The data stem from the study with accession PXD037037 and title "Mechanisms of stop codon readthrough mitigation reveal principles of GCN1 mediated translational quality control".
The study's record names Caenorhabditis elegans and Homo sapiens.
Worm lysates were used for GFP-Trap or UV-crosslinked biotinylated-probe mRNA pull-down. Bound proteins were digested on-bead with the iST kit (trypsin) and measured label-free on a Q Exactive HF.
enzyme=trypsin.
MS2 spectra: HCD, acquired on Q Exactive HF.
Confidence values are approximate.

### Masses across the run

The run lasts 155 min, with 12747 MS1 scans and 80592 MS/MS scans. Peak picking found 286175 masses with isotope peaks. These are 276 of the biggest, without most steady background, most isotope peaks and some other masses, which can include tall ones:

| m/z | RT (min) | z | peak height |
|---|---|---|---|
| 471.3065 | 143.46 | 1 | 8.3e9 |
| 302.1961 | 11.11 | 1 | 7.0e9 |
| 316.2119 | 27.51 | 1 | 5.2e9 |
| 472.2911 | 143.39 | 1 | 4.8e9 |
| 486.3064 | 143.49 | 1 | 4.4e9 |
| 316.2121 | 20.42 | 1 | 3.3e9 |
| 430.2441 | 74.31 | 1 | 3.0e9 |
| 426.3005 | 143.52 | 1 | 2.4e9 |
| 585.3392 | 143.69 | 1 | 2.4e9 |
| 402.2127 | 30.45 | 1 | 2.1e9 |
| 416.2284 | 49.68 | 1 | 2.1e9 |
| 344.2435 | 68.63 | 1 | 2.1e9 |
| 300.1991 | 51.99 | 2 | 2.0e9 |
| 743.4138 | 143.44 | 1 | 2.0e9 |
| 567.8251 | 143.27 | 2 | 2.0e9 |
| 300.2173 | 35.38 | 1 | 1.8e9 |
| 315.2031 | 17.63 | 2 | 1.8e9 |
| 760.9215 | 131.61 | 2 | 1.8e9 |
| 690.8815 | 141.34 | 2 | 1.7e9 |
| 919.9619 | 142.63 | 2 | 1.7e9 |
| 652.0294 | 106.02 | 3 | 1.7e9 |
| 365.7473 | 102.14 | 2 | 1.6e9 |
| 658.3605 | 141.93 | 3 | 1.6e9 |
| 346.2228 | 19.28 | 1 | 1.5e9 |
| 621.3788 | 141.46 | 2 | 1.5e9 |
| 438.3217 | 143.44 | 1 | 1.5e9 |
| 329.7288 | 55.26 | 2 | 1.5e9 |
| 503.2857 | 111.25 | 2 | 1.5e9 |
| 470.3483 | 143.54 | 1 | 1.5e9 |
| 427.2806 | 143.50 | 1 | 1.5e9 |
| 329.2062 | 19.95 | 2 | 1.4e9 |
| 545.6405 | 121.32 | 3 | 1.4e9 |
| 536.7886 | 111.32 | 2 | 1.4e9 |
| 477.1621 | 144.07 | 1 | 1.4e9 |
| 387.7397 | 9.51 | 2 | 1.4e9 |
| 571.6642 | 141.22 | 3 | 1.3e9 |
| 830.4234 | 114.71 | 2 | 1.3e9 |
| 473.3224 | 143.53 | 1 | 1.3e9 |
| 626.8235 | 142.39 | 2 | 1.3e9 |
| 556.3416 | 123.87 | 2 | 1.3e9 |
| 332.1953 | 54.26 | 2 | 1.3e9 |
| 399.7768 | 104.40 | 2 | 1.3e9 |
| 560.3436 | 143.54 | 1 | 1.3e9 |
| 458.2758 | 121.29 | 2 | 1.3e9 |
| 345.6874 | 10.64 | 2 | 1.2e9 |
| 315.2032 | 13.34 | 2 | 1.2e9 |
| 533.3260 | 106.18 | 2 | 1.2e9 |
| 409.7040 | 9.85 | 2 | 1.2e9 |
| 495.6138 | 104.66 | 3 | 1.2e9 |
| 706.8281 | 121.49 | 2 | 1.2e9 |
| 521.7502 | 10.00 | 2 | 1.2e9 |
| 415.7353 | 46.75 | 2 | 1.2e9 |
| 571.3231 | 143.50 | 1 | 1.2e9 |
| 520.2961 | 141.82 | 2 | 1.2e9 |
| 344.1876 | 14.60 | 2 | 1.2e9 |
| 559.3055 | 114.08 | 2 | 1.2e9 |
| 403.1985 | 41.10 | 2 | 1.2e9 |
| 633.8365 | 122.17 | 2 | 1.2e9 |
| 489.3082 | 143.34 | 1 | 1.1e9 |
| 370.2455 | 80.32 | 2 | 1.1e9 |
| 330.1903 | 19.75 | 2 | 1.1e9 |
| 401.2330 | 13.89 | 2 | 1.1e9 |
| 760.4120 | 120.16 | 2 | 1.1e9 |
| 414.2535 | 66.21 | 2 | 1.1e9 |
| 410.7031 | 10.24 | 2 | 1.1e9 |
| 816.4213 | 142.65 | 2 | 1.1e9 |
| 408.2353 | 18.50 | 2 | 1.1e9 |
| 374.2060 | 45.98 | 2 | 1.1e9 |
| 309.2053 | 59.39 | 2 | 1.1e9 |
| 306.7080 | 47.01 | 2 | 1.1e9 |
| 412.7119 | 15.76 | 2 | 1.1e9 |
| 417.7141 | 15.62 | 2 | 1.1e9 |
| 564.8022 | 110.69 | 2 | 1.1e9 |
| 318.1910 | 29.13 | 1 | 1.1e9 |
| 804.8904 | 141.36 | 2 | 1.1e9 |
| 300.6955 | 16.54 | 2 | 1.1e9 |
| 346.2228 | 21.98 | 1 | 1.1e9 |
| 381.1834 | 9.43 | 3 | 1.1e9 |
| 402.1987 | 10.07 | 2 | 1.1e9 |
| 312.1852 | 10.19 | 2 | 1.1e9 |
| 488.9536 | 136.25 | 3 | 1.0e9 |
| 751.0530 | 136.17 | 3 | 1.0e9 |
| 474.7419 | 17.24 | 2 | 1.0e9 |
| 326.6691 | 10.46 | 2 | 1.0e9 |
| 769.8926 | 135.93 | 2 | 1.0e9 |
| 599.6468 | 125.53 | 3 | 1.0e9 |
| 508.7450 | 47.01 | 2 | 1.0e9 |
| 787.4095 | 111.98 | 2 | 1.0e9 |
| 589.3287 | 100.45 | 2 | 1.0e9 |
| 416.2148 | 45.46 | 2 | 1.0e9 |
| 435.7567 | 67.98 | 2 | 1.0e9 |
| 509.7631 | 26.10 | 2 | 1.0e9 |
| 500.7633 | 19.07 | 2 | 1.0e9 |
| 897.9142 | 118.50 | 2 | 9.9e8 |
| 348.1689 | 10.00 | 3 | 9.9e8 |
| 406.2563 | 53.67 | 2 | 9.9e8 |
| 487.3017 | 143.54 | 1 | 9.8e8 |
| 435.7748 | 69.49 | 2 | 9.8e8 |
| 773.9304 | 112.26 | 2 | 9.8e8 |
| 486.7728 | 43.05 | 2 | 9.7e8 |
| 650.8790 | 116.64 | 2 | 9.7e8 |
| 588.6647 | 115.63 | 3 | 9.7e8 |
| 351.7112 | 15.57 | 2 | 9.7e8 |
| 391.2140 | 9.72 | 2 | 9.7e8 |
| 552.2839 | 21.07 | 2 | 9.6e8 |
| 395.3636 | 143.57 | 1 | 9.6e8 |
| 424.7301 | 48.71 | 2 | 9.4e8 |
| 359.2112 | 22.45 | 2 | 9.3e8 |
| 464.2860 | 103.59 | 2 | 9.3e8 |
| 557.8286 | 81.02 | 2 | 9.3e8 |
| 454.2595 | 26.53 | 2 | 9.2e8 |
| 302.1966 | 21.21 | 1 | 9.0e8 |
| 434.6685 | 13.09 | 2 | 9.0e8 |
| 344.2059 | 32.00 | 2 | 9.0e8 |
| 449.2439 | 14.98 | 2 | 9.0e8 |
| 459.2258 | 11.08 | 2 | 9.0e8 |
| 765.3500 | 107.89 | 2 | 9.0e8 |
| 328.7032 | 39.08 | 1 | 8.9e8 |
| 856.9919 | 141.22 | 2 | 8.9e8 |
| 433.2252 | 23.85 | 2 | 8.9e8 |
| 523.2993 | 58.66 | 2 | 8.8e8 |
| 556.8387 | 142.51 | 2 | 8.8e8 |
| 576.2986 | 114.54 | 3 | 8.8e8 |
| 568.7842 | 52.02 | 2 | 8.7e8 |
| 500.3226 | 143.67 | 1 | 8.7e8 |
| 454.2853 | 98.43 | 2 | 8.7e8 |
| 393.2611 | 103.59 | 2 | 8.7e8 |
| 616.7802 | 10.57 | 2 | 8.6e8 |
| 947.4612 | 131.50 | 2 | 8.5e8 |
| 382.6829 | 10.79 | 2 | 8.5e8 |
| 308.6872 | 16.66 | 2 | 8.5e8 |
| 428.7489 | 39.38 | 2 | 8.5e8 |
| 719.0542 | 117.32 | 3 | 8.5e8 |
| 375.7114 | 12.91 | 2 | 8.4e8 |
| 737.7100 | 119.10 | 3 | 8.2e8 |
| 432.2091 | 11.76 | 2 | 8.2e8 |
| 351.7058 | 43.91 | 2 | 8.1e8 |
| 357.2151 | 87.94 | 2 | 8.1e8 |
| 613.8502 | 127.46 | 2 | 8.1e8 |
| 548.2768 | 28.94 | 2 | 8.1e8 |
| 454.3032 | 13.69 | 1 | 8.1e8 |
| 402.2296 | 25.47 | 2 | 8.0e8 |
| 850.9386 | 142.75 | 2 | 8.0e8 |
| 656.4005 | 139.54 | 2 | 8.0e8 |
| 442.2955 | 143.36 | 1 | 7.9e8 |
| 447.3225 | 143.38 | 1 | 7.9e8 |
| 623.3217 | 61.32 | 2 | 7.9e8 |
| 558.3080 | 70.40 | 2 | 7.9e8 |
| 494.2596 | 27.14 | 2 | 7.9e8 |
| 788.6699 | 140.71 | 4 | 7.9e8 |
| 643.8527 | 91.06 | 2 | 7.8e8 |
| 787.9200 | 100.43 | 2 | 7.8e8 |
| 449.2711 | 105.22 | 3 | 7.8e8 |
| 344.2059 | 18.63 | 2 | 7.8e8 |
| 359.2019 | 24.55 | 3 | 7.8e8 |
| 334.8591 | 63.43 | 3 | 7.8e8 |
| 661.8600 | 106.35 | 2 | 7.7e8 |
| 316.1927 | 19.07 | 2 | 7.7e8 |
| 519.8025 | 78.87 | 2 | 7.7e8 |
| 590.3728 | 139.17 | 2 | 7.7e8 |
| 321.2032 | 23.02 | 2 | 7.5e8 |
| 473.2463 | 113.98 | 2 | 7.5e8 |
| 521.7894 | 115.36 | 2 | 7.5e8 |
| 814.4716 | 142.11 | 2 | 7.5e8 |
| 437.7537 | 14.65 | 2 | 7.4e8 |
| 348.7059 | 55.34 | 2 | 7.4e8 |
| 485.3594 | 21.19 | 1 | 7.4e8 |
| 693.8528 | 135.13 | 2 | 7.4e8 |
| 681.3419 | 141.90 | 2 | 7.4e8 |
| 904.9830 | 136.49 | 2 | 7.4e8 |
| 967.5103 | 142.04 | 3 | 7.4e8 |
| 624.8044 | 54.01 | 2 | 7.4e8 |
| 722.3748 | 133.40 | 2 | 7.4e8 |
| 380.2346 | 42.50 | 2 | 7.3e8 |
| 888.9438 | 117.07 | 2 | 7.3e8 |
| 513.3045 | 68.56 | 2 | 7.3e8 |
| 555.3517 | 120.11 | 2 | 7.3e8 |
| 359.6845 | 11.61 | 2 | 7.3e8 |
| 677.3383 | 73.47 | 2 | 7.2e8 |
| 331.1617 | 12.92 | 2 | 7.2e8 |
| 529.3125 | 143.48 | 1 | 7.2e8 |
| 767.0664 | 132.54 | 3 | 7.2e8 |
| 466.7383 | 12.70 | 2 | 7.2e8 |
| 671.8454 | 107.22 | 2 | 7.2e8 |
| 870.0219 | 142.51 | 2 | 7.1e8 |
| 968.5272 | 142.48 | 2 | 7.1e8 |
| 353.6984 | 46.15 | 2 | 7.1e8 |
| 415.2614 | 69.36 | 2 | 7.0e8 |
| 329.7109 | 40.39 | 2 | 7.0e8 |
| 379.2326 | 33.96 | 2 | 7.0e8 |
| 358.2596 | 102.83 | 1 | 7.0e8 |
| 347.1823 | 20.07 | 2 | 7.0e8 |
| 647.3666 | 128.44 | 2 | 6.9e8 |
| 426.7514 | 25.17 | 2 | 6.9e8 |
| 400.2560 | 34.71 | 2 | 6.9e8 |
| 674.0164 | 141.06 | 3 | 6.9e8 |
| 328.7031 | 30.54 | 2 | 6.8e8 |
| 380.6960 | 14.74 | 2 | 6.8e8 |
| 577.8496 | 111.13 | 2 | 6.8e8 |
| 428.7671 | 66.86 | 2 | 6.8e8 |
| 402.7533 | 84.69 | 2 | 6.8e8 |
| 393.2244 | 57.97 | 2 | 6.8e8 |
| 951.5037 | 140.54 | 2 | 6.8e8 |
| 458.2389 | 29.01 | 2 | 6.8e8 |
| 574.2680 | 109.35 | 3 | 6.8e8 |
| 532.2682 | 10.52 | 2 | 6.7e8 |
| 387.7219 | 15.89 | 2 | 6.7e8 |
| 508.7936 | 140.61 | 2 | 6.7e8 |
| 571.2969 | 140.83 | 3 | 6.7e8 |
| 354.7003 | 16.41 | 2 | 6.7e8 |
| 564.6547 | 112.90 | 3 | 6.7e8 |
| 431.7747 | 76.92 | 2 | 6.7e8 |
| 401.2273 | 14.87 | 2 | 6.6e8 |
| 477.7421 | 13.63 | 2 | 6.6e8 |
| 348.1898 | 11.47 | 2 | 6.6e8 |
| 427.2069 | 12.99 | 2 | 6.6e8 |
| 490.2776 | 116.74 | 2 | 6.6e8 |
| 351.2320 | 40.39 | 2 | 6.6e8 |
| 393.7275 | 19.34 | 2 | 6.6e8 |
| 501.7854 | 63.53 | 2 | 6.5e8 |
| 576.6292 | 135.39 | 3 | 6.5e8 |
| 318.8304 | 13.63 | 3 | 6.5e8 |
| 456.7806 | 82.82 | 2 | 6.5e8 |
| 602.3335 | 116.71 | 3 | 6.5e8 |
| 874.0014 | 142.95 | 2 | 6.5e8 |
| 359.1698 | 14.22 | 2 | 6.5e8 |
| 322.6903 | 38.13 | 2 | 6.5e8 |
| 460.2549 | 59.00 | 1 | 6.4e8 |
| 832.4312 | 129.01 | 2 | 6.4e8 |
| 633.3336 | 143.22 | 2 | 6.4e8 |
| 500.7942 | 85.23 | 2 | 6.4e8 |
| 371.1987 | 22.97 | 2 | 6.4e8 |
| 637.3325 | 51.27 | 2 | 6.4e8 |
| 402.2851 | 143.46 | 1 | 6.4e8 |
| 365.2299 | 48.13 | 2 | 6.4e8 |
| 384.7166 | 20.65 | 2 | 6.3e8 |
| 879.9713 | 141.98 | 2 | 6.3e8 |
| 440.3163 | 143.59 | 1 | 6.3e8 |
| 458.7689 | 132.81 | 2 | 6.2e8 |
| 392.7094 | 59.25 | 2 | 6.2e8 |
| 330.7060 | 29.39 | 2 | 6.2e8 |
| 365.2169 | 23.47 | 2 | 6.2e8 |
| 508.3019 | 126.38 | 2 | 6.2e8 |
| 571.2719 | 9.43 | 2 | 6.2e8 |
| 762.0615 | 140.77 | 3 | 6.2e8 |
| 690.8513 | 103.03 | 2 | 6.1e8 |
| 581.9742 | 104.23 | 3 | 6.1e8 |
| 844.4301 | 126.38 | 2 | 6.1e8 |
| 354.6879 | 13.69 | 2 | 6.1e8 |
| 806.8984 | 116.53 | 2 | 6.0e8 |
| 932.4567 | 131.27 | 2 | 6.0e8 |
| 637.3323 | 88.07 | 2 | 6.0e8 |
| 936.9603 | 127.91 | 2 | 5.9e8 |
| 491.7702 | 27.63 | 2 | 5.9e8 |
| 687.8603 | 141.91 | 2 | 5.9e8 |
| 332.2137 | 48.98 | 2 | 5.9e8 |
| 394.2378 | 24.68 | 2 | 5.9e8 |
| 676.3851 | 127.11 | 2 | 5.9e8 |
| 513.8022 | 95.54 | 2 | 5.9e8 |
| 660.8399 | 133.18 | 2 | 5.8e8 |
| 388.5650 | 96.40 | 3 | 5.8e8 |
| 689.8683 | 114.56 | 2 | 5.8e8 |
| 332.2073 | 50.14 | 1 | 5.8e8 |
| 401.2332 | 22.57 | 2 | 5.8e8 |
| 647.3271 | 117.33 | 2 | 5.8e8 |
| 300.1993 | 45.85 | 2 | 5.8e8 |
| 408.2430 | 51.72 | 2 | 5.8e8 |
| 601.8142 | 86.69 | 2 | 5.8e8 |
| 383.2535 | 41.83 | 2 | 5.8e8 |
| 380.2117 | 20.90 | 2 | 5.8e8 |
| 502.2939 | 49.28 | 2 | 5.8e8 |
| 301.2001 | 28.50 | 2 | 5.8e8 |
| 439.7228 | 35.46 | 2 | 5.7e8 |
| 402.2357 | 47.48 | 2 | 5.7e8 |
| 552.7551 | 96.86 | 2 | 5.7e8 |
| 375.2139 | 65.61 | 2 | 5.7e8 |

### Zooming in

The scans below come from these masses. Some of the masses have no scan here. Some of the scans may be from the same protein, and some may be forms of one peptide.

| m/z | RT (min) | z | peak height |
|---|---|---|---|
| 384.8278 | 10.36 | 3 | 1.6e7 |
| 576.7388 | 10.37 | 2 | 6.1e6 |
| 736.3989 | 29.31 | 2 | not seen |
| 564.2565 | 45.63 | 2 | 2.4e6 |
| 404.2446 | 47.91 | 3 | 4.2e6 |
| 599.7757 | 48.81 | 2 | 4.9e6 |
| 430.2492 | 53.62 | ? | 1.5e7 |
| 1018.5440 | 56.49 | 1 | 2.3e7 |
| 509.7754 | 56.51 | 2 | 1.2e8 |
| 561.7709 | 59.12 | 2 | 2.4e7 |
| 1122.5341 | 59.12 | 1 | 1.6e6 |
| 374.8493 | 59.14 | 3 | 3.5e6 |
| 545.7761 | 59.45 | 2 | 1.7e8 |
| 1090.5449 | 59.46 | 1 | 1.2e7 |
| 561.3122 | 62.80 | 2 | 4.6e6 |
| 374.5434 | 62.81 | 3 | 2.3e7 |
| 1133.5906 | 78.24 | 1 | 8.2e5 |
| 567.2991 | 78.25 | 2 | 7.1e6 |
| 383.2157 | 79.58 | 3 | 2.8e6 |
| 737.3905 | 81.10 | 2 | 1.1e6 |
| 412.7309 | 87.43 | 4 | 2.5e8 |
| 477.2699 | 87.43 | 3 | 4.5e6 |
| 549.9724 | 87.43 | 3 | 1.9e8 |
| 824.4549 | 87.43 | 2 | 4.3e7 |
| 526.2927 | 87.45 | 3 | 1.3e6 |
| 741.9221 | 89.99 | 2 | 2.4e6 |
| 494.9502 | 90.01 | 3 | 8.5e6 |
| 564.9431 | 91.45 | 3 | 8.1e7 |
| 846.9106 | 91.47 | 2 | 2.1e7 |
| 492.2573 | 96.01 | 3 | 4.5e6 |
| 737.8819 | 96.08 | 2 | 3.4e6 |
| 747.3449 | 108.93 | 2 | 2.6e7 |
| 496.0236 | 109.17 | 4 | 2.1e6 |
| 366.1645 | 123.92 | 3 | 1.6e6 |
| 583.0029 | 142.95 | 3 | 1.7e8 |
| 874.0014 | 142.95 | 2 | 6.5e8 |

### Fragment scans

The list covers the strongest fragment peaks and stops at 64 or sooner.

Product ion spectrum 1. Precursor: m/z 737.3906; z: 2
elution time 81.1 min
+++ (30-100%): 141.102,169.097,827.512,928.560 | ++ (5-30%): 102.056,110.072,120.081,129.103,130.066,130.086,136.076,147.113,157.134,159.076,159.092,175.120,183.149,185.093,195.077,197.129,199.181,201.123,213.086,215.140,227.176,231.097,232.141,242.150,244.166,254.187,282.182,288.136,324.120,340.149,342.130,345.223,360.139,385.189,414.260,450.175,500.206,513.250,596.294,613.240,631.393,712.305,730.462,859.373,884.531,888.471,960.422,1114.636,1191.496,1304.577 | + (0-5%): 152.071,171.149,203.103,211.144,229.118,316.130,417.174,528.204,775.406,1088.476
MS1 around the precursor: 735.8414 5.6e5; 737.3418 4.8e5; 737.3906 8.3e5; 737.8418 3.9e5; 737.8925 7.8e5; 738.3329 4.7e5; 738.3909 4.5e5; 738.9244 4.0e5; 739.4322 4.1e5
Likeliest peptide: ETEWTPVTK[+57.0215]LGR
Assignment confidence: 75%
Explained peaks:
102.06 a1+
159.09 Imm-W
175.12 y1+
203.10 a2+
213.09 b2-H2O+
231.10 b2+
232.14 y2+
342.13 b3-H2O+
345.22 y3+
360.14 b3+
385.19 int WTP
414.26 y7++
528.20 b4-H2O+
631.39 y5+
730.46 y6+
827.51 y7+
928.56 y8+
1114.64 y9+

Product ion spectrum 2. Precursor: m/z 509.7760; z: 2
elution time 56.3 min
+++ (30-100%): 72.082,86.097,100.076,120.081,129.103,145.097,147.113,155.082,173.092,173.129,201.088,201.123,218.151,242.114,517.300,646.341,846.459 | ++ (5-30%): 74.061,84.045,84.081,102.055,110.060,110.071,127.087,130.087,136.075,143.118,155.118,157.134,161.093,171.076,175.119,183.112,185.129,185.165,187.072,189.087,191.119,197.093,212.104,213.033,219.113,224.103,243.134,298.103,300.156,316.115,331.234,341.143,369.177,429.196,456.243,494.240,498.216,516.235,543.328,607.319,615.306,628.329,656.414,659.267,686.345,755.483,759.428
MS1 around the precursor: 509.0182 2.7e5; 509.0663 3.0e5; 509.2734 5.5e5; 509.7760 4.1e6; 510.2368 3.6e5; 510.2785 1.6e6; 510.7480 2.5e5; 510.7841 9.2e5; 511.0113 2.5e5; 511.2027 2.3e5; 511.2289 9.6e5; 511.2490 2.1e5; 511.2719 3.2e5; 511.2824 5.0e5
Likeliest peptide: ATSLEGELAK
Assignment confidence: 99%
Explained peaks:
74.06 Imm-T
84.05 Imm-E-H2O
84.08 Imm-K-NH3
86.10 Imm-L/I
102.06 Imm-E
129.10 y1-H2O+
130.09 y1-NH3+
145.10 a2+
147.11 y1+
155.08 b2-H2O+
157.13 int LA-CO
161.09 int TS-CO
171.08 int TS-H2O
173.09 b2+
185.13 int LA
187.07 int EG
189.09 int TS
201.12 y2-NH3+
218.15 y2+
242.11 b3-H2O+
243.13 int LE
298.10 int EGE-H2O
300.16 int LEG
316.12 int EGE
331.23 y3+
429.20 int LEGE
517.30 y5+
628.33 y6-H2O+
646.34 y6+
759.43 y7+
846.46 y8+

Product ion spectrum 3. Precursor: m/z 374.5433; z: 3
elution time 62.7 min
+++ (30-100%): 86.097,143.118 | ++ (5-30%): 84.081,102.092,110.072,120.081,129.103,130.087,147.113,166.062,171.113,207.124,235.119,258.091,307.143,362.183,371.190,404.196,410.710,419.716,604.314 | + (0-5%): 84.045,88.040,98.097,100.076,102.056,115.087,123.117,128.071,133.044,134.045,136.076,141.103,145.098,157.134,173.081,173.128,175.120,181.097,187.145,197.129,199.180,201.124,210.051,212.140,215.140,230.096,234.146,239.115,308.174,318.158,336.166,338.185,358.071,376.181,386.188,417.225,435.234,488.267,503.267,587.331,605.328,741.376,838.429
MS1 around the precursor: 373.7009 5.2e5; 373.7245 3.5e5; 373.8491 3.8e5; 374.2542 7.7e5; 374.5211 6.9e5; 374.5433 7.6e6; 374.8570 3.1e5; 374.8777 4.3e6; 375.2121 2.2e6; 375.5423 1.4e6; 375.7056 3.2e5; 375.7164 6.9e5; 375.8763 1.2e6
Likeliest peptide: IGLPHTVPC[+57.0215]K
Assignment confidence: 99%
Explained peaks:
84.08 Imm-K-NH3
86.10 Imm-L/I
110.07 Imm-H
129.10 y1-H2O+
130.09 y1-NH3+
133.04 Imm-C(cam)
143.12 a2+
147.11 y1+
171.11 b2+
173.13 int TV-CO
197.13 int VP
201.12 int TV
207.12 int PH-CO
230.10 int PC[+57.0215]-CO
235.12 int PH
239.12 int HT
258.09 int PC[+57.0215]
307.14 y2+
318.16 int PHT-H2O
336.17 int PHT
338.19 int HTV
362.18 y6-H2O++
371.19 y6++
386.19 y3-H2O+
404.20 y3+
410.71 y7-H2O++
419.72 y7++
435.23 int PHTV
503.27 y4+
604.31 y5+
741.38 y6+
838.43 y7+

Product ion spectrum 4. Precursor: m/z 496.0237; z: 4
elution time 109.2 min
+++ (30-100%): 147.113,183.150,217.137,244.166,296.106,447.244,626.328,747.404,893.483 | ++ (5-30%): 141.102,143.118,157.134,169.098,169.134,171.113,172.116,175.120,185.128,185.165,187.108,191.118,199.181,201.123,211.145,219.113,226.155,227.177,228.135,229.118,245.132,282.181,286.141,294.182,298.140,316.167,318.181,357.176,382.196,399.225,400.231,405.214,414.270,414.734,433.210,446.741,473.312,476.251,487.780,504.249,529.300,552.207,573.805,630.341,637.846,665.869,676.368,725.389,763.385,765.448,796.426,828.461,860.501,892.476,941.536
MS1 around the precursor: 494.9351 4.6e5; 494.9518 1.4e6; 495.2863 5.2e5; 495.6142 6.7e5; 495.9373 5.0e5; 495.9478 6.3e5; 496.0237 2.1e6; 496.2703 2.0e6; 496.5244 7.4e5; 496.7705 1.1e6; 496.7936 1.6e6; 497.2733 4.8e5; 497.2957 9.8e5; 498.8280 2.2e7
Likeliest peptide: FK[+58.0055]AFVAIGDHAGHVGLGVK
Assignment confidence: 40%
Explained peaks:
147.11 y1+
316.17 b2-H2O+
382.20 b10+++
405.21 b3+
446.74 b8++
473.31 y5+
487.78 y10++
573.81 y12++
630.34 y13++
665.87 y14++
892.48 b8+

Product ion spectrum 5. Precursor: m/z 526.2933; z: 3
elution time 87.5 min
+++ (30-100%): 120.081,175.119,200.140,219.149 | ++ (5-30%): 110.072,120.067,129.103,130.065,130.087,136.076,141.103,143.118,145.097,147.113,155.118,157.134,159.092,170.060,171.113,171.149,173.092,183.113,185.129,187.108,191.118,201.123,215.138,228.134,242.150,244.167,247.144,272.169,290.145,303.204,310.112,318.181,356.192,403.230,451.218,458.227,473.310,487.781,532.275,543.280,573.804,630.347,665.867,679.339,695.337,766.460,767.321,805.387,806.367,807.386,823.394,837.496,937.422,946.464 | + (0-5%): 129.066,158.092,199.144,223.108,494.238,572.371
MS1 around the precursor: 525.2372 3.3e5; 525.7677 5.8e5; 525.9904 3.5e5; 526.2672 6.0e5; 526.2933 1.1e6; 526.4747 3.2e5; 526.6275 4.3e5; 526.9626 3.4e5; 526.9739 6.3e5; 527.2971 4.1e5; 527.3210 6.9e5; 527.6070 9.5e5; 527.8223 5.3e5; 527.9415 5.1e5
Likeliest peptide: FVAIGDHAGHVGLGVK
Assignment confidence: 99%
Explained peaks:
110.07 Imm-H
120.08 Imm-F
129.10 y1-H2O+
130.09 y1-NH3+
147.11 y1+
219.15 a2+
228.13 int GLG
242.15 int AIG
247.14 b2+
303.20 y3+
318.18 b3+
473.31 y5+
487.78 y10++
494.24 b10-H2O++
572.37 y6+
573.80 y12++
630.35 y13++
665.87 y14++
766.46 y8+
837.50 y9+

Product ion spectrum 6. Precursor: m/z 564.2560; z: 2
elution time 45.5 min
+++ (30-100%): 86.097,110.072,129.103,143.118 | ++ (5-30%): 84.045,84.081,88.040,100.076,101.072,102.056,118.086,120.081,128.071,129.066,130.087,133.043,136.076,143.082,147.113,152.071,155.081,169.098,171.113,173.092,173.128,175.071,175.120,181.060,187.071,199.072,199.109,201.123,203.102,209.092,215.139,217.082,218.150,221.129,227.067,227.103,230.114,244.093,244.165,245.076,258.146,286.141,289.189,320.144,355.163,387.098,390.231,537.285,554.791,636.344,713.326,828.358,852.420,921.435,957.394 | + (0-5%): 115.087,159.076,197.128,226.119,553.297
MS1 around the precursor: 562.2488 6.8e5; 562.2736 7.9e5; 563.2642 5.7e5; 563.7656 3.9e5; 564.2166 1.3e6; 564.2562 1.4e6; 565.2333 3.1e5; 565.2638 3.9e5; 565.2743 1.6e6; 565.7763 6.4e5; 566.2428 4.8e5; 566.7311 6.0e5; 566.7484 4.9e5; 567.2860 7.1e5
Likeliest peptide: GIEDC[+57.0215]YTAAK
Assignment confidence: 99%
Explained peaks:
84.05 Imm-E-H2O
84.08 Imm-K-NH3
86.10 Imm-L/I
88.04 Imm-D
102.06 Imm-E
129.10 y1-H2O+
130.09 y1-NH3+
133.04 Imm-C(cam)
136.08 Imm-Y
143.12 a2+
147.11 y1+
171.11 b2+
201.12 y2-NH3+
218.15 y2+
289.19 y3+
390.23 y4+
553.30 y5+
713.33 y6+
828.36 y7+
957.39 y8+

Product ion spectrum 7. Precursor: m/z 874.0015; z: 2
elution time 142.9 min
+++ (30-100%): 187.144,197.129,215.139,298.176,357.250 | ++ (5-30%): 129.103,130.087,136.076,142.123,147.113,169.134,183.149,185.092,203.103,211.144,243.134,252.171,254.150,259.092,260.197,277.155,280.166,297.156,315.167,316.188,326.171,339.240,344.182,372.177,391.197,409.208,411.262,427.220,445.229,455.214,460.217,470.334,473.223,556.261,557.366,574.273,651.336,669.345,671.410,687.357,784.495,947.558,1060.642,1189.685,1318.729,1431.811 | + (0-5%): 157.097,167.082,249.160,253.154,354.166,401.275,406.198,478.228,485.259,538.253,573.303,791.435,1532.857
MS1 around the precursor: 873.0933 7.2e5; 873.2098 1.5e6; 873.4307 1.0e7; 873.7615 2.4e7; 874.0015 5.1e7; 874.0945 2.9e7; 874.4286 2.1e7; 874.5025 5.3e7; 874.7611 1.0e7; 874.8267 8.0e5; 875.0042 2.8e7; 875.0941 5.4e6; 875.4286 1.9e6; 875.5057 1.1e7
Likeliest peptide: ITTLEEIYLNSLPIK
Assignment confidence: 99%
Explained peaks:
129.10 y1-H2O+
130.09 y1-NH3+
136.08 Imm-Y
147.11 y1+
183.15 int LP-CO
185.09 int TT-H2O
187.14 a2+
197.13 b2-H2O+
203.10 int TT
211.14 int LP
215.14 b2+
243.13 int LE
249.16 int IY-CO
259.09 int EE
260.20 y2+
277.16 int IY
297.16 int LNS-H2O
298.18 b3-H2O+
315.17 int LNS
316.19 b3+
326.17 int TLE-H2O
339.24 y3-H2O+
344.18 int TLE
354.17 int LEE-H2O
357.25 y3+
372.18 int LEE
391.20 int YLN
406.20 int EIY
411.26 b4-H2O+
445.23 int TTLE
470.33 y4+
473.22 int TLEE
478.23 int YLNS
485.26 int LEEI
557.37 y5+
669.35 b6-H2O+
671.41 y6+
687.36 b6+
784.50 y7+
947.56 y8+
1060.64 y9+
1189.69 y10+
1318.73 y11+
1431.81 y12+
1532.86 y13+

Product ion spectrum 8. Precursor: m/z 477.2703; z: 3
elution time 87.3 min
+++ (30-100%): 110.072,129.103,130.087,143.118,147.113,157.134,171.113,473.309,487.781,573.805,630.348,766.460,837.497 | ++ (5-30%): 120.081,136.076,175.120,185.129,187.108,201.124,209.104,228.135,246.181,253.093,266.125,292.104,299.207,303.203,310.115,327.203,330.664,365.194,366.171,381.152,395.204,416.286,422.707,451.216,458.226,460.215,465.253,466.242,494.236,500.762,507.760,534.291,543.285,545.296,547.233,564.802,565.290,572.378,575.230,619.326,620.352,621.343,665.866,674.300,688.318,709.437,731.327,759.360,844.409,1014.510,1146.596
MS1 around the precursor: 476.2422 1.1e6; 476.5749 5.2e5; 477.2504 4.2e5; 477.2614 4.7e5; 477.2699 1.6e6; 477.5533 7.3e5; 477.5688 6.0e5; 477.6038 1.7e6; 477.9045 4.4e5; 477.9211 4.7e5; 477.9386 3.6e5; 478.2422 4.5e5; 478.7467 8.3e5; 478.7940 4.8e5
Relative to scan 5, the neutral mass is about 147.07 Da lighter. The two peak together, so the shorter may have broken off the longer in the ion source. The peaks in common include that scan's y5+, y6+, y8+, y9+, y10++, y12++, y13++ and y14++. Shifted by that mass: scan 5's b3+ to 171.11 (b2+ here).
Likeliest peptide: VAIGDHAGHVGLGVK
Assignment confidence: 99%
Explained peaks:
110.07 Imm-H
129.10 y1-H2O+
130.09 y1-NH3+
143.12 a2+
147.11 y1+
157.13 int AI-CO
171.11 b2+
185.13 int AI
209.10 int HA
228.14 int GLG
246.18 y2+
253.09 int DH
266.13 int HAG
303.20 y3+
310.12 int GDH
327.20 int VGLG
365.19 int AGHV
381.15 int GDHA
416.29 y4+
473.31 y5+
487.78 y10++
507.76 b11++
545.30 y11++
564.80 y12-H2O++
565.29 y12-NH3++
572.38 y6+
573.81 y12++
621.34 y13-H2O++
630.35 y13++
665.87 y14++
709.44 y7+
766.46 y8+
837.50 y9+
1014.51 b11+
1146.60 y12+

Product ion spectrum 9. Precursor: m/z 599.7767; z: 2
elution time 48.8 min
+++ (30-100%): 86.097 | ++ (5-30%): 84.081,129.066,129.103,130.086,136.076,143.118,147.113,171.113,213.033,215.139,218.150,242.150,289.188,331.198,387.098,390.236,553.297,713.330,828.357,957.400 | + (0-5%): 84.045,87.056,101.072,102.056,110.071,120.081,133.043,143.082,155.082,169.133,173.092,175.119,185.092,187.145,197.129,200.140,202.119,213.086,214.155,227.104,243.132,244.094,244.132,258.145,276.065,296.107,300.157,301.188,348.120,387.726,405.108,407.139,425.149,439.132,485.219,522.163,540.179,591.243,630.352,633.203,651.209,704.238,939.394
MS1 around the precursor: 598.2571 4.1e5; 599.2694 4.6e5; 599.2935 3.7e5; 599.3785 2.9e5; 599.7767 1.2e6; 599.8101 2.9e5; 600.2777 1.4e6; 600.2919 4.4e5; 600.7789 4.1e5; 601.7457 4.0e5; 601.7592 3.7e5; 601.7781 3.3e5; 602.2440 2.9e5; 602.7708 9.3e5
Relative to scan 6, the neutral mass is about 71.04 Da heavier. Shared peaks include that scan's y1+, y2+, y3+, y4+, y5+, y6+, y7+ and y8+. Moved by the same mass: scan 6's b2+ to 242.15 (b3+ here).
Likeliest peptide: AGIEDC[+57.0215]YTAAK
Assignment confidence: 99%
Explained peaks:
84.05 Imm-E-H2O
84.08 Imm-K-NH3
86.10 Imm-L/I
101.07 a2+
102.06 Imm-E
129.07 b2+
129.10 y1-H2O+
130.09 y1-NH3+
133.04 Imm-C(cam)
136.08 Imm-Y
143.08 int AA
143.12 int GI-CO
147.11 y1+
155.08 int TA-H2O
171.11 int GI
173.09 int TA
200.14 y2-H2O+
214.16 a3+
215.14 int IE-CO
218.15 y2+
242.15 b3+
243.13 int IE
276.07 int DC[+57.0215]
289.19 y3+
300.16 int GIE
387.10 int EDC[+57.0215]-H2O
390.24 y4+
405.11 int EDC[+57.0215]
407.14 int C[+57.0215]YT-H2O
425.15 int C[+57.0215]YT
439.13 int DC[+57.0215]Y
540.18 int DC[+57.0215]YT
553.30 y5+
713.33 y6+
828.36 y7+
939.39 y8-H2O+
957.40 y8+

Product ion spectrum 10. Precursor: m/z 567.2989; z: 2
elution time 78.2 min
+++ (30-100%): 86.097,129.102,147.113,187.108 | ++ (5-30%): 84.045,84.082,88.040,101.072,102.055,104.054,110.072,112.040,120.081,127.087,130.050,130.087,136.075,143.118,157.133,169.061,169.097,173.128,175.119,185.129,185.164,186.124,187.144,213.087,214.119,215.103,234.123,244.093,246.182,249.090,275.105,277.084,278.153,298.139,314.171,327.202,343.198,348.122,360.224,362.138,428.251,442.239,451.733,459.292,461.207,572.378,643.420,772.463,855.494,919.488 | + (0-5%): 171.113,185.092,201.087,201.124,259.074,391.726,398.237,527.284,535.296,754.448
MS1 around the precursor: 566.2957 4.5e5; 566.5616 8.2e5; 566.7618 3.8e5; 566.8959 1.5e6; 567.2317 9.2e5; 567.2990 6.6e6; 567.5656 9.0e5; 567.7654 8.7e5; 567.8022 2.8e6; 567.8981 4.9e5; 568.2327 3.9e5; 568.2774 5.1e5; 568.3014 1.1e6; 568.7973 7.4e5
Likeliest peptide: DVM[+15.9949]EAIVNVK
Assignment confidence: 99%
Explained peaks:
84.05 Imm-E-H2O
84.08 Imm-K-NH3
86.10 Imm-L/I
88.04 a1+
102.06 Imm-E
104.05 Imm-M
129.10 y1-H2O+
130.09 y1-NH3+
147.11 y1+
157.13 int AI-CO
185.13 int AI
186.12 int VN-CO
187.11 a2+
201.09 int EA
214.12 int VN
215.10 b2+
246.18 y2+
249.09 int M[+15.9949]E-CO
259.07 int M[+15.9949]E-H2O
277.08 int M[+15.9949]E
298.14 b3-CH4SO+
314.17 int EAI
327.20 int IVN
343.20 y3-NH3+
348.12 int M[+15.9949]EA
360.22 y3+
362.14 b3+
398.24 int AIVN
451.73 y8-NH3++
459.29 y4+
461.21 int M[+15.9949]EAI
535.30 prec-CH4SO++
572.38 y5+
643.42 y6+
754.45 y7-H2O+
772.46 y7+
855.49 y8-CH4SO+
919.49 y8+

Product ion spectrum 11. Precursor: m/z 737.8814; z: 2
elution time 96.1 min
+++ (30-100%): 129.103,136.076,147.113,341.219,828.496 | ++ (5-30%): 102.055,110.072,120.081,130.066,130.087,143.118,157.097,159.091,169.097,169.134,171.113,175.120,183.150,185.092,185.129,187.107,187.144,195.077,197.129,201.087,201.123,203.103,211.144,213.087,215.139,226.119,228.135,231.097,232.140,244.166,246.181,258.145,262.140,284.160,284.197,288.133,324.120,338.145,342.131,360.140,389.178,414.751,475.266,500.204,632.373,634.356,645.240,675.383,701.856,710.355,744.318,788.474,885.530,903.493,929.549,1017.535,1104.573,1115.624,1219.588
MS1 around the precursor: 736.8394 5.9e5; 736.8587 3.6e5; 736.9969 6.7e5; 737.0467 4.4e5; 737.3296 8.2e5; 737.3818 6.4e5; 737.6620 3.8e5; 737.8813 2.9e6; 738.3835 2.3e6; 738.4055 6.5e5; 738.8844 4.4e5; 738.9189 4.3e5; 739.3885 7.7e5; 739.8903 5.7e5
Likeliest peptide: ETEWTPVTK[+58.0055]LGR
Assignment confidence: 70%
Explained peaks:
102.06 a1+
159.09 Imm-W
175.12 y1+
203.10 a2+
213.09 b2-H2O+
231.10 b2+
232.14 y2+
342.13 b3-H2O+
360.14 b3+
414.75 y7++
632.37 y5+
744.32 b6+
828.50 y7+
929.55 y8+
1115.62 y9+

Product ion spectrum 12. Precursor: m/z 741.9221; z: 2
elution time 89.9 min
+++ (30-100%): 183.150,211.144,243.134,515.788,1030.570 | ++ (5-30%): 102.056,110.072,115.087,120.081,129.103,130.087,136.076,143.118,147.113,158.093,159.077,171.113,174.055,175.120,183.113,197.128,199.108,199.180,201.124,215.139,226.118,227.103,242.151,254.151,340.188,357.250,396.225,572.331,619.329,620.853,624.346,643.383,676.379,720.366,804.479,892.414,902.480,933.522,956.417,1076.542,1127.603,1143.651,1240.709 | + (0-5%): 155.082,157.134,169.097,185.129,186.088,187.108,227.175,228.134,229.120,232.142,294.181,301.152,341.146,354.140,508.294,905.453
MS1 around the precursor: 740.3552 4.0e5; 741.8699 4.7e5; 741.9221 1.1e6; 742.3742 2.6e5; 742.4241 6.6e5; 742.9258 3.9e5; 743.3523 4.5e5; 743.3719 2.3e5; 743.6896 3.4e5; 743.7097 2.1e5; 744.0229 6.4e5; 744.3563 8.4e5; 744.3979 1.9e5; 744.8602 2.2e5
Likeliest peptide: IEPLPEGAIRPYK
Assignment confidence: 99%
Explained peaks:
102.06 Imm-E
129.10 y1-H2O+
130.09 y1-NH3+
136.08 Imm-Y
147.11 y1+
157.13 int AI-CO
183.15 int PL-CO
185.13 int AI
199.11 int EP-CO
211.14 int PL
215.14 a2+
227.10 int EP
242.15 int GAI
243.13 b2+
340.19 b3+
515.79 y9++
572.33 y10++
620.85 y11++
624.35 int PEGAIR
676.38 y12-H2O++
804.48 y7+
933.52 y8+
1030.57 y9+
1143.65 y10+
1240.71 y11+

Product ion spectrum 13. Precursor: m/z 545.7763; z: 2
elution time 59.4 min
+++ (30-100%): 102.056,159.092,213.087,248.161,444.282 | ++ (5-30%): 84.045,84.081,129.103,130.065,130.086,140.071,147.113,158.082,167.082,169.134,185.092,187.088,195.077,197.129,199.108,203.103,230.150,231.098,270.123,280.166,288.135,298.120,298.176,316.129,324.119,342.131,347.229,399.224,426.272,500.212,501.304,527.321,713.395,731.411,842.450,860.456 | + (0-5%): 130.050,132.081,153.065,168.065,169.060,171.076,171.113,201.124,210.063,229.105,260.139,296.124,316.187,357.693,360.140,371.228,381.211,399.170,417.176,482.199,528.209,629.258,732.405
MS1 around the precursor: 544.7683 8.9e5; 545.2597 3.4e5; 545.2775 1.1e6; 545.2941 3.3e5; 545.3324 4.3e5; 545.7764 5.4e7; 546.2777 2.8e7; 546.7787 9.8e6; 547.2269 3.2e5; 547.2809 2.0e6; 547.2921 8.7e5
Likeliest peptide: ETEWTPVTK
Assignment confidence: 99%
Explained peaks:
84.05 Imm-E-H2O
84.08 Imm-K-NH3
102.06 a1+
129.10 y1-H2O+
130.09 y1-NH3+
147.11 y1+
159.09 Imm-W
169.13 int PV-CO
171.11 int TP-CO
197.13 int PV
199.11 int TP
201.12 int VT
203.10 a2+
213.09 b2-H2O+
230.15 y2-H2O+
231.10 b2+
248.16 y2+
260.14 int WT-CO
270.12 int WT-H2O
280.17 int TPV-H2O
288.14 int WT
298.12 int EW-H2O
298.18 int TPV
316.13 int EW
342.13 b3-H2O+
347.23 y3+
357.69 y6-NH3++
360.14 b3+
399.17 int TEW-H2O
399.22 int TPVT
417.18 int TEW
426.27 y4-H2O+
444.28 y4+
527.32 y5-H2O+
528.21 b4-H2O+
629.26 b5-H2O+
713.40 y6-H2O+
731.41 y6+
842.45 y7-H2O+
860.46 y7+

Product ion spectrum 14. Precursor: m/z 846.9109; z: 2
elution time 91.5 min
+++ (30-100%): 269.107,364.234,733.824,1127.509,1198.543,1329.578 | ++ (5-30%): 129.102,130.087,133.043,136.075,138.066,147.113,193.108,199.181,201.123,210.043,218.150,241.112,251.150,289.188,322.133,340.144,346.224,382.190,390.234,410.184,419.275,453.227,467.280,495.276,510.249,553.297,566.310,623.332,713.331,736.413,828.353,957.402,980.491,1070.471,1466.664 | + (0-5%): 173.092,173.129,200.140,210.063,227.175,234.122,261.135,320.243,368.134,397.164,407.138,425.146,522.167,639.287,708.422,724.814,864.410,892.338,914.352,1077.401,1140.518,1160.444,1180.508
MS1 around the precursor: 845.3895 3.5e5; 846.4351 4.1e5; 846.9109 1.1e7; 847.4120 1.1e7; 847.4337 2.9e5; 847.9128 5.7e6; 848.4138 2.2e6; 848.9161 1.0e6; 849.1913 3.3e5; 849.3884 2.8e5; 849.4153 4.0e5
Relative to scan 9, this peptide measures about 494.27 Da heavier. The peaks in common include that scan's y1+, y2+, y3+, y4+, y5+, y6+, y7+ and y8+. Moved by the same mass: scan 9's b2+ to 623.33 (b6+ here), b3+ to 736.41 (b7+ here).
Likeliest peptide: LLHMAGIEDC[+57.0215]YTAAK
Assignment confidence: 99%
Explained peaks:
129.10 y1-H2O+
130.09 y1-NH3+
133.04 Imm-C(cam)
136.08 Imm-Y
147.11 y1+
173.09 int TA
199.18 a2+
200.14 y2-H2O+
201.12 y2-NH3+
218.15 y2+
227.18 b2+
241.11 int HM-CO
251.15 int LH
269.11 int HM
289.19 y3+
340.14 int HMA
346.22 b3-H2O+
364.23 b3+
382.19 int LHM
390.23 y4+
397.16 int HMAG
407.14 int C[+57.0215]YT-H2O
425.15 int C[+57.0215]YT
453.23 int LHMA
467.28 a4+
495.28 b4+
553.30 y5+
566.31 b5+
623.33 b6+
708.42 a7+
713.33 y6+
724.81 y13-H2O++
733.82 y13++
736.41 b7+
828.35 y7+
957.40 y8+
980.49 b9+
1070.47 y9+
1127.51 y10+
1140.52 b10+
1198.54 y11+
1329.58 y12+

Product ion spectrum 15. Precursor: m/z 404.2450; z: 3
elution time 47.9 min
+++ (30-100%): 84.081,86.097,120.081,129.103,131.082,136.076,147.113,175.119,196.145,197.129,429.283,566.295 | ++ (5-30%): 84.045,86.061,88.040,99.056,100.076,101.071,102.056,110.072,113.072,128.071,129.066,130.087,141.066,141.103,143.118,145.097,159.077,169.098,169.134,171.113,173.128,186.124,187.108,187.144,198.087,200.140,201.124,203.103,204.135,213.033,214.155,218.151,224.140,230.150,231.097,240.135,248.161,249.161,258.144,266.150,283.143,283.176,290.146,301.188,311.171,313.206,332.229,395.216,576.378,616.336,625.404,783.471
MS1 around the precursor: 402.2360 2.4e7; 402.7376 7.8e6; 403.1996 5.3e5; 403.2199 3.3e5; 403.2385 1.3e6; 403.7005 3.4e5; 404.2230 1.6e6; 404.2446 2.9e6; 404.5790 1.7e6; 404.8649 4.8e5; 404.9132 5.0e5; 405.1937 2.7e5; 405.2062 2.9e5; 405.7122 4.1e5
Likeliest peptide: GTGIVSAPVPK[+57.0215]K
Assignment confidence: 75%
Explained peaks:
84.08 Imm-K-NH3
86.10 Imm-L/I
129.10 y1-H2O+
130.09 y1-NH3+
131.08 a2+
141.07 b2-H2O+
147.11 y1+
159.08 b2+
198.09 b3-H2O+
240.14 int VSA-H2O
258.14 int VSA
311.17 b4-H2O+
313.21 y5++
332.23 y2+
429.28 y3+
625.40 y5+
783.47 y7+

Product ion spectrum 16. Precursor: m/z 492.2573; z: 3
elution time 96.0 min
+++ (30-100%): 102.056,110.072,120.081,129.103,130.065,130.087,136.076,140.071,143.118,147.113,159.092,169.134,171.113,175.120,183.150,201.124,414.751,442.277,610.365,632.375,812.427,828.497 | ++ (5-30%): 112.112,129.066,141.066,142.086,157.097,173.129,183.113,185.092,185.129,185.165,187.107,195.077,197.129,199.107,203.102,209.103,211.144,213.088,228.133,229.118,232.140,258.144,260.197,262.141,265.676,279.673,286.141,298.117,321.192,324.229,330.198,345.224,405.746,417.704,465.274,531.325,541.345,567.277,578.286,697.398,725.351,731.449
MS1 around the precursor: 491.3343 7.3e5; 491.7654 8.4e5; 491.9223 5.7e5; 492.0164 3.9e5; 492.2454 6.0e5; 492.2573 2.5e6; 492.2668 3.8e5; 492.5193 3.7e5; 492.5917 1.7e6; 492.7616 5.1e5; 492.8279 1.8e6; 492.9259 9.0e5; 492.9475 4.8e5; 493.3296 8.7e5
Relative to scan 13, this peptide measures about 384.21 Da heavier. Shifted by that mass: that scan's y1+ to 531.33 (y4+ here), y2+ to 632.38 (y5+ here), y3+ to 731.45 (y6+ here), y4+ to 828.50 (y7+ here).
Likeliest peptide: ETEWTPVTK[+58.0055]LGR
Assignment confidence: 75%
Explained peaks:
102.06 a1+
159.09 Imm-W
175.12 y1+
203.10 a2+
213.09 b2-H2O+
232.14 y2+
345.22 y3+
405.75 y7-H2O++
414.75 y7++
465.27 y8++
531.33 y4+
632.38 y5+
731.45 y6+
828.50 y7+

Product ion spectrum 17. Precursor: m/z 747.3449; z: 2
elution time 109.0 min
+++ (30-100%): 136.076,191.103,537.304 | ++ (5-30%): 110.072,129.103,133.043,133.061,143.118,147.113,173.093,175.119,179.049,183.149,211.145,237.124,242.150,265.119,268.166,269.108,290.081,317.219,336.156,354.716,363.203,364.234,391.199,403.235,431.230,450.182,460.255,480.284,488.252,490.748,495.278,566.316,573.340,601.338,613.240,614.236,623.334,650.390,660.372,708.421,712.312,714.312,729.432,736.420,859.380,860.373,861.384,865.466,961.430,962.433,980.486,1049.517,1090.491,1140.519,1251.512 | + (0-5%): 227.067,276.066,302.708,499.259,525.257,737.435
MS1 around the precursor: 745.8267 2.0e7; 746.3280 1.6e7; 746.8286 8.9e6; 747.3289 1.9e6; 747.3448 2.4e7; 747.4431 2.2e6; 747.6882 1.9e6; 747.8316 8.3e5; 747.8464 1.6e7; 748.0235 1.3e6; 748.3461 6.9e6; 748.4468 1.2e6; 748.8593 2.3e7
Against scan 14, the neutral mass is about 199.13 Da lighter. The peaks in common include that scan's b3+, b4+, b5+, b6+, b7+, b9+ and b10+. Moved by the same mass: scan 14's y4+ to 191.10 (y2+ here).
Likeliest peptide: LLHMAGIEDC[+57.0215]YTA
Assignment confidence: 99%
Explained peaks:
110.07 Imm-H
133.04 Imm-C(cam)
136.08 Imm-Y
173.09 y2-H2O+
191.10 y2+
242.15 int AGI
336.16 y3-H2O+
364.23 b3+
490.75 b9++
495.28 b4+
566.32 b5+
623.33 b6+
708.42 a7+
736.42 b7+
865.47 b8+
980.49 b9+
1140.52 b10+

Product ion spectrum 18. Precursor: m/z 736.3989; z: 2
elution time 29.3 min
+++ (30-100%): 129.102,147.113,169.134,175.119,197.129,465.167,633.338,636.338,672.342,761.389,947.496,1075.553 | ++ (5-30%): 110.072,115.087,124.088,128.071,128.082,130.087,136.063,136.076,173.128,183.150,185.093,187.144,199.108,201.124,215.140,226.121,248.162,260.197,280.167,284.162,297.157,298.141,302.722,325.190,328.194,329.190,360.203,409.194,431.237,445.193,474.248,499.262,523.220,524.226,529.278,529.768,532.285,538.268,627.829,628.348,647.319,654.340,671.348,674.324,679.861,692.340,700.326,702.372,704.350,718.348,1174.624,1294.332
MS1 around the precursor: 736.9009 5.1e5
Likeliest peptide: ISPVQK[+58.0055]QTTAGQR
Assignment confidence: 75%
Explained peaks:
173.13 a2+
175.12 y1+
201.12 b2+
280.17 b3-H2O+
284.16 int SPV
325.19 int PVQ
360.20 y3+
431.24 y4+
474.25 y8++
529.28 y9-H2O++
529.77 y9-NH3++
532.29 y5+
538.27 y9++
627.83 y11-NH3++
633.34 y6+
636.34 y11++
671.35 y12-NH3++
679.86 y12++
761.39 y7+
947.50 y8+
1075.55 y9+
1174.62 y10+

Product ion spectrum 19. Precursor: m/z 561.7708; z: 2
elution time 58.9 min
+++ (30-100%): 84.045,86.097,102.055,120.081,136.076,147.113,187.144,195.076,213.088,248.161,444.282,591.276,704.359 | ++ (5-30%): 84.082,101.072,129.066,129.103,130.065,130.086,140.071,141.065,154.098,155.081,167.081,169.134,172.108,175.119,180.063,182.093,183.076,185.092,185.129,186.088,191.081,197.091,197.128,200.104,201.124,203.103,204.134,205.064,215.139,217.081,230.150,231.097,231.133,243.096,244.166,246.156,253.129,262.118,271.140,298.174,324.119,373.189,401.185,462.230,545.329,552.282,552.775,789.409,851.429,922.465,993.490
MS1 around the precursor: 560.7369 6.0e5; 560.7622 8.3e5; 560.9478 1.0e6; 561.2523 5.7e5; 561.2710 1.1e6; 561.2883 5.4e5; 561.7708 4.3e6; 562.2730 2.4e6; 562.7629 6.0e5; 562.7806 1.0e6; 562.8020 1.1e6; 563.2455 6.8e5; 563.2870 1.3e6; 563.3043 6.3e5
Compared with scan 13, this peptide measures about 31.99 Da heavier. The peaks in common include scan 13's b2+, y1+, y2+ and y4+.
Likeliest peptide: ETEW[+31.9898]TPVTK
Assignment confidence: 90%
Explained peaks:
84.05 Imm-E-H2O
84.08 Imm-K-NH3
102.06 a1+
129.10 y1-H2O+
130.09 y1-NH3+
147.11 y1+
203.10 a2+
213.09 b2-H2O+
230.15 y2-H2O+
231.10 b2+
231.13 y2-NH3+
248.16 y2+
298.17 int TPV
444.28 y4+
545.33 y5+
993.49 y8+

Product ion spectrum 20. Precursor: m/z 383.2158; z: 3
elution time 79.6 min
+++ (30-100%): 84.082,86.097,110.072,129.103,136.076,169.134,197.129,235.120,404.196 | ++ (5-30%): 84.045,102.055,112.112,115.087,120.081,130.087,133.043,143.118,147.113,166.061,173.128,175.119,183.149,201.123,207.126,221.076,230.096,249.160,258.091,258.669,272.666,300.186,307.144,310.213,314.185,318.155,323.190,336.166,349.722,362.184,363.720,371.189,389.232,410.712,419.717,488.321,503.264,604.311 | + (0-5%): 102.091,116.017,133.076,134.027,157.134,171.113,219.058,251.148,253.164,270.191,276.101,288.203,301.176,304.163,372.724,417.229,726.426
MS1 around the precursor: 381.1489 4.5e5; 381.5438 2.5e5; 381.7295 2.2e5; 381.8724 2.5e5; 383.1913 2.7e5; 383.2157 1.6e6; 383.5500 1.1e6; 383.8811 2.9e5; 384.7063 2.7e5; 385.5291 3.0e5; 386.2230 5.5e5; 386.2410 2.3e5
Against scan 3, the neutral mass is about 26.02 Da heavier. The peaks in common include scan 3's y1+, y2+, y3+, y4+, y5+, y6++ and y7++. Moved by the same mass: scan 3's b2+ to 197.13.
Likeliest peptide: [+26.0157]-IGLPHTVPC[+57.0215]K
Assignment confidence: 85%
Explained peaks:
84.08 Imm-K-NH3
86.10 Imm-L/I
110.07 Imm-H
112.11 a1+
129.10 y1-H2O+
130.09 y1-NH3+
133.04 Imm-C(cam)
143.12 int GL-CO
147.11 y1+
169.13 a2+
171.11 int GL
173.13 int TV-CO
197.13 b2+
201.12 int TV
207.13 int PH-CO
230.10 int PC[+57.0215]-CO
235.12 int PH
258.09 int PC[+57.0215]
272.67 b5++
307.14 y2+
310.21 b3+
314.19 b6-H2O++
318.16 int PHT-H2O
323.19 b6++
336.17 int PHT
362.18 y6-H2O++
363.72 b7-H2O++
371.19 y6++
372.72 b7++
404.20 y3+
410.71 y7-H2O++
419.72 y7++
503.26 y4+
604.31 y5+
726.43 b7-H2O+

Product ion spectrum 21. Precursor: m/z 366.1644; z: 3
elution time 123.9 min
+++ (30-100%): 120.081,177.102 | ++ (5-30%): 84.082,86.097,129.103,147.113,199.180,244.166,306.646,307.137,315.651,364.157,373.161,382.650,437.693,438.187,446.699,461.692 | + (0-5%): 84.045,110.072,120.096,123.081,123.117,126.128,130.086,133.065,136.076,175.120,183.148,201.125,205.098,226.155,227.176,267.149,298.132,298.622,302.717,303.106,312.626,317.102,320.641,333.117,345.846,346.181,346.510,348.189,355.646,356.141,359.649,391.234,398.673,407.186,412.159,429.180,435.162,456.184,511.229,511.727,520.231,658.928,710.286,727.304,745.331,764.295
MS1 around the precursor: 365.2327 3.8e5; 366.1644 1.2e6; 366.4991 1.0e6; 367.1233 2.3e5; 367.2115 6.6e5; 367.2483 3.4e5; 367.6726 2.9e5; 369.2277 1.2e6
Likeliest peptide: GFFDQAFVK and a calcium ion in place of two protons (+37.947 Da), position not fixed by the fragments
Assignment confidence: 85%
Explained peaks:
84.05 Imm-Q-NH3
84.08 Imm-K-NH3
120.08 Imm-F
129.10 y1-H2O+
130.09 y1-NH3+
147.11 y1+
177.10 a2+
205.10 b2+
298.13 y7+++
364.16 y6-H2O++
373.16 y6++
437.69 y7-H2O++
438.19 y7-NH3++
446.70 y7++
511.23 y8-H2O++
511.73 y8-NH3++
520.23 y8++
727.30 y6-H2O+
745.33 y6+

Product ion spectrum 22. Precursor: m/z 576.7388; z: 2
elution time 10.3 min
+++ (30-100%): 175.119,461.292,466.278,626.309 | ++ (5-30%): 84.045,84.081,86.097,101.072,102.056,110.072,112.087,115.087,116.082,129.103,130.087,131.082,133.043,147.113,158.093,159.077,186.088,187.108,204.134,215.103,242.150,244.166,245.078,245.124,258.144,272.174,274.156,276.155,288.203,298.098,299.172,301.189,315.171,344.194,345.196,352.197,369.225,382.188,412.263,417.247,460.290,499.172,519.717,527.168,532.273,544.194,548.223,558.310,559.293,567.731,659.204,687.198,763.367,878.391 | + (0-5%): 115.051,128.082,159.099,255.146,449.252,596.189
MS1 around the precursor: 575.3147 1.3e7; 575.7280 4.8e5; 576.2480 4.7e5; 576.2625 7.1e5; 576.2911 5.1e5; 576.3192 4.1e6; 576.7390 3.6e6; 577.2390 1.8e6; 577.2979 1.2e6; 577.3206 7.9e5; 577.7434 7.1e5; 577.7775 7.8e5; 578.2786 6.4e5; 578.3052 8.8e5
Likeliest peptide: GGC[+57.0215]DHC[+57.0215]PPPR
Assignment confidence: 99%
Explained peaks:
110.07 Imm-H
112.09 Imm-R-NH3
115.05 b2+
133.04 Imm-C(cam)
158.09 y1-NH3+
175.12 y1+
255.15 y2-NH3+
272.17 y2+
298.10 int HC[+57.0215]
352.20 y3-NH3+
369.23 y3+
382.19 y6++
449.25 y4-NH3+
466.28 y4+
499.17 a5+
519.72 y8++
527.17 b5+
548.22 y9++
567.73 prec-H2O++
626.31 y5+
659.20 a6+
687.20 b6+
763.37 y6+
878.39 y7+

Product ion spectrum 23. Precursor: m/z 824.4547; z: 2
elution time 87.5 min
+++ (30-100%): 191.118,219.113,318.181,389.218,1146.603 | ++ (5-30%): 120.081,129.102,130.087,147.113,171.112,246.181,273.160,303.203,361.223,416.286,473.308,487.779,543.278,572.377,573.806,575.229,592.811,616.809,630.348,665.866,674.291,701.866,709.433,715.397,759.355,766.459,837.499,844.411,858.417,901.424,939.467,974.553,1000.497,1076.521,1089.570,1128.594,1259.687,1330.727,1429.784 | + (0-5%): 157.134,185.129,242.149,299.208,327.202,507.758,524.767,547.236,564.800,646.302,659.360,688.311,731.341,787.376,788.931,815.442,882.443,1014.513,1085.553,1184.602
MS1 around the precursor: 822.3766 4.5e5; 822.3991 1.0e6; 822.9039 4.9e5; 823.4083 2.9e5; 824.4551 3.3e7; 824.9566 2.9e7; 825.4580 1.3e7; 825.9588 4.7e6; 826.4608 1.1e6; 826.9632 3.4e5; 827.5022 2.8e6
Against scan 5, the neutral mass is about 71.04 Da heavier. The two peak together, so the shorter may have broken off the longer in the ion source. Shared peaks include scan 5's y5+, y6+, y8+, y9+, y10++, y12++, y13++ and y14++. Shifted by that mass: scan 5's b2+ to 318.18 (b3+ here), b3+ to 389.22 (b4+ here).
Likeliest peptide: AFVAIGDHAGHVGLGVK
Assignment confidence: 99%
Explained peaks:
120.08 Imm-F
129.10 y1-H2O+
130.09 y1-NH3+
147.11 y1+
157.13 int AI-CO
171.11 int VA
185.13 int AI
191.12 a2+
219.11 b2+
242.15 int AIG
246.18 y2+
303.20 y3+
318.18 b3+
327.20 int VGLG
361.22 a4+
389.22 b4+
416.29 y4+
473.31 y5+
487.78 y10++
564.80 y12-H2O++
572.38 y6+
573.81 y12++
616.81 b13++
630.35 y13++
665.87 y14++
701.87 b15++
709.43 y7+
715.40 y15++
766.46 y8+
788.93 y16++
815.44 prec-H2O++
837.50 y9+
882.44 b9+
939.47 b10+
974.55 y10+
1076.52 b11+
1089.57 y11+
1128.59 y12-H2O+
1146.60 y12+
1259.69 y13+
1330.73 y14+
1429.78 y15+

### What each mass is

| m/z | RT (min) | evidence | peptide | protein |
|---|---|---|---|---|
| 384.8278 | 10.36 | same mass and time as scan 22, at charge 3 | GGC[+57.0215]DHC[+57.0215]PPPR | col-181 |
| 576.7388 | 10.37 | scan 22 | GGC[+57.0215]DHC[+57.0215]PPPR | col-181 |
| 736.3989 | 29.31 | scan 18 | ISPVQK[+58.0055]QTTAGQR (uncertain) | rps-2, if the peptide is right |
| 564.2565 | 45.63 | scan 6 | GIEDC[+57.0215]YTAAK | rps-2 |
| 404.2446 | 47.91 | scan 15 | GTGIVSAPVPK[+57.0215]K (uncertain) | rps-2 (or a close relative), if the peptide is right |
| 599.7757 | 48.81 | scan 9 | AGIEDC[+57.0215]YTAAK | rps-2 |
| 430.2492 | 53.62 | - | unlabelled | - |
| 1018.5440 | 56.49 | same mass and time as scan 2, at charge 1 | ATSLEGELAK | col-181 |
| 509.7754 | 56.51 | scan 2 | ATSLEGELAK | col-181 |
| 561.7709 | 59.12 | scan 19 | ETEW[+31.9898]TPVTK | rps-2 |
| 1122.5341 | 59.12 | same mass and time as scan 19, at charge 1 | ETEW[+31.9898]TPVTK | rps-2 |
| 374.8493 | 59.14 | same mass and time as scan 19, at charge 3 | ETEW[+31.9898]TPVTK | rps-2 |
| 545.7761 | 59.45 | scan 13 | ETEWTPVTK | rps-2 |
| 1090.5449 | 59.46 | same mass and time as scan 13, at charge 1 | ETEWTPVTK | rps-2 |
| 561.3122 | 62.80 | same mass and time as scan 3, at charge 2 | IGLPHTVPC[+57.0215]K | rps-2 |
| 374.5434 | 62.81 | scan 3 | IGLPHTVPC[+57.0215]K | rps-2 |
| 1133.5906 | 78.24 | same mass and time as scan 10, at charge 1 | DVM[+15.9949]EAIVNVK | unc-27 |
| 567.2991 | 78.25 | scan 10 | DVM[+15.9949]EAIVNVK | unc-27 |
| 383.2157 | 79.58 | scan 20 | [+26.0157]-IGLPHTVPC[+57.0215]K | rps-2 |
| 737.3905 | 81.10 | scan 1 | ETEWTPVTK[+57.0215]LGR (uncertain) | rps-2, if the peptide is right |
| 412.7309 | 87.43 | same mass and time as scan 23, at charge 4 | AFVAIGDHAGHVGLGVK | rps-2 |
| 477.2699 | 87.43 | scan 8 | VAIGDHAGHVGLGVK | rps-2 |
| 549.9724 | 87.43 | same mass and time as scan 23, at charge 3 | AFVAIGDHAGHVGLGVK | rps-2 |
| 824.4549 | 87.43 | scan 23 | AFVAIGDHAGHVGLGVK | rps-2 |
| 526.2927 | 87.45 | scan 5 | FVAIGDHAGHVGLGVK | rps-2 |
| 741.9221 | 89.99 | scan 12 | IEPLPEGAIRPYK | rml-1 |
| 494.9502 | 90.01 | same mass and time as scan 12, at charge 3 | IEPLPEGAIRPYK | rml-1 |
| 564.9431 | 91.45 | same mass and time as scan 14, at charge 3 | LLHMAGIEDC[+57.0215]YTAAK | rps-2 |
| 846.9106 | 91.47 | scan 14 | LLHMAGIEDC[+57.0215]YTAAK | rps-2 |
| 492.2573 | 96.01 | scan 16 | ETEWTPVTK[+58.0055]LGR (uncertain) | rps-2, if the peptide is right |
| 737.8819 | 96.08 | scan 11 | ETEWTPVTK[+58.0055]LGR (uncertain) | rps-2, if the peptide is right |
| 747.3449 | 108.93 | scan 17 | LLHMAGIEDC[+57.0215]YTA | rps-2 |
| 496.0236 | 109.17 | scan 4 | FK[+58.0055]AFVAIGDHAGHVGLGVK (only a guess) | rps-2, if the peptide is right |
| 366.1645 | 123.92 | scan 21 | GFFDQAFVK and a calcium ion in place of two protons (+37.947 Da), position not fixed by the fragments | Cytochrome b-c1 complex subunit 8 (O45525) |
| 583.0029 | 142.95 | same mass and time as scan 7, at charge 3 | ITTLEEIYLNSLPIK | rps-2 |
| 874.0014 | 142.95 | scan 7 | ITTLEEIYLNSLPIK | rps-2 |

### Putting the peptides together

- Scans 2 and 22: 2 peptides of Nematode cuticle collagen N-terminal domain-containing protein (col-181, Q23150). These scans cover residues 110-119 and 318-327 of its 332 residues.
- Scans 3, 5, 6, 7, 8, 9, 13, 14, 17, 19, 20 and 23: 10 peptides of Small ribosomal subunit protein uS5 (rps-2, P51403). These scans cover residues 54-62, 72-86, 122-138, 170-179 and 209-223 of its 272 residues. Scans 1, 4, 11, 15, 16 and 18 may belong here too.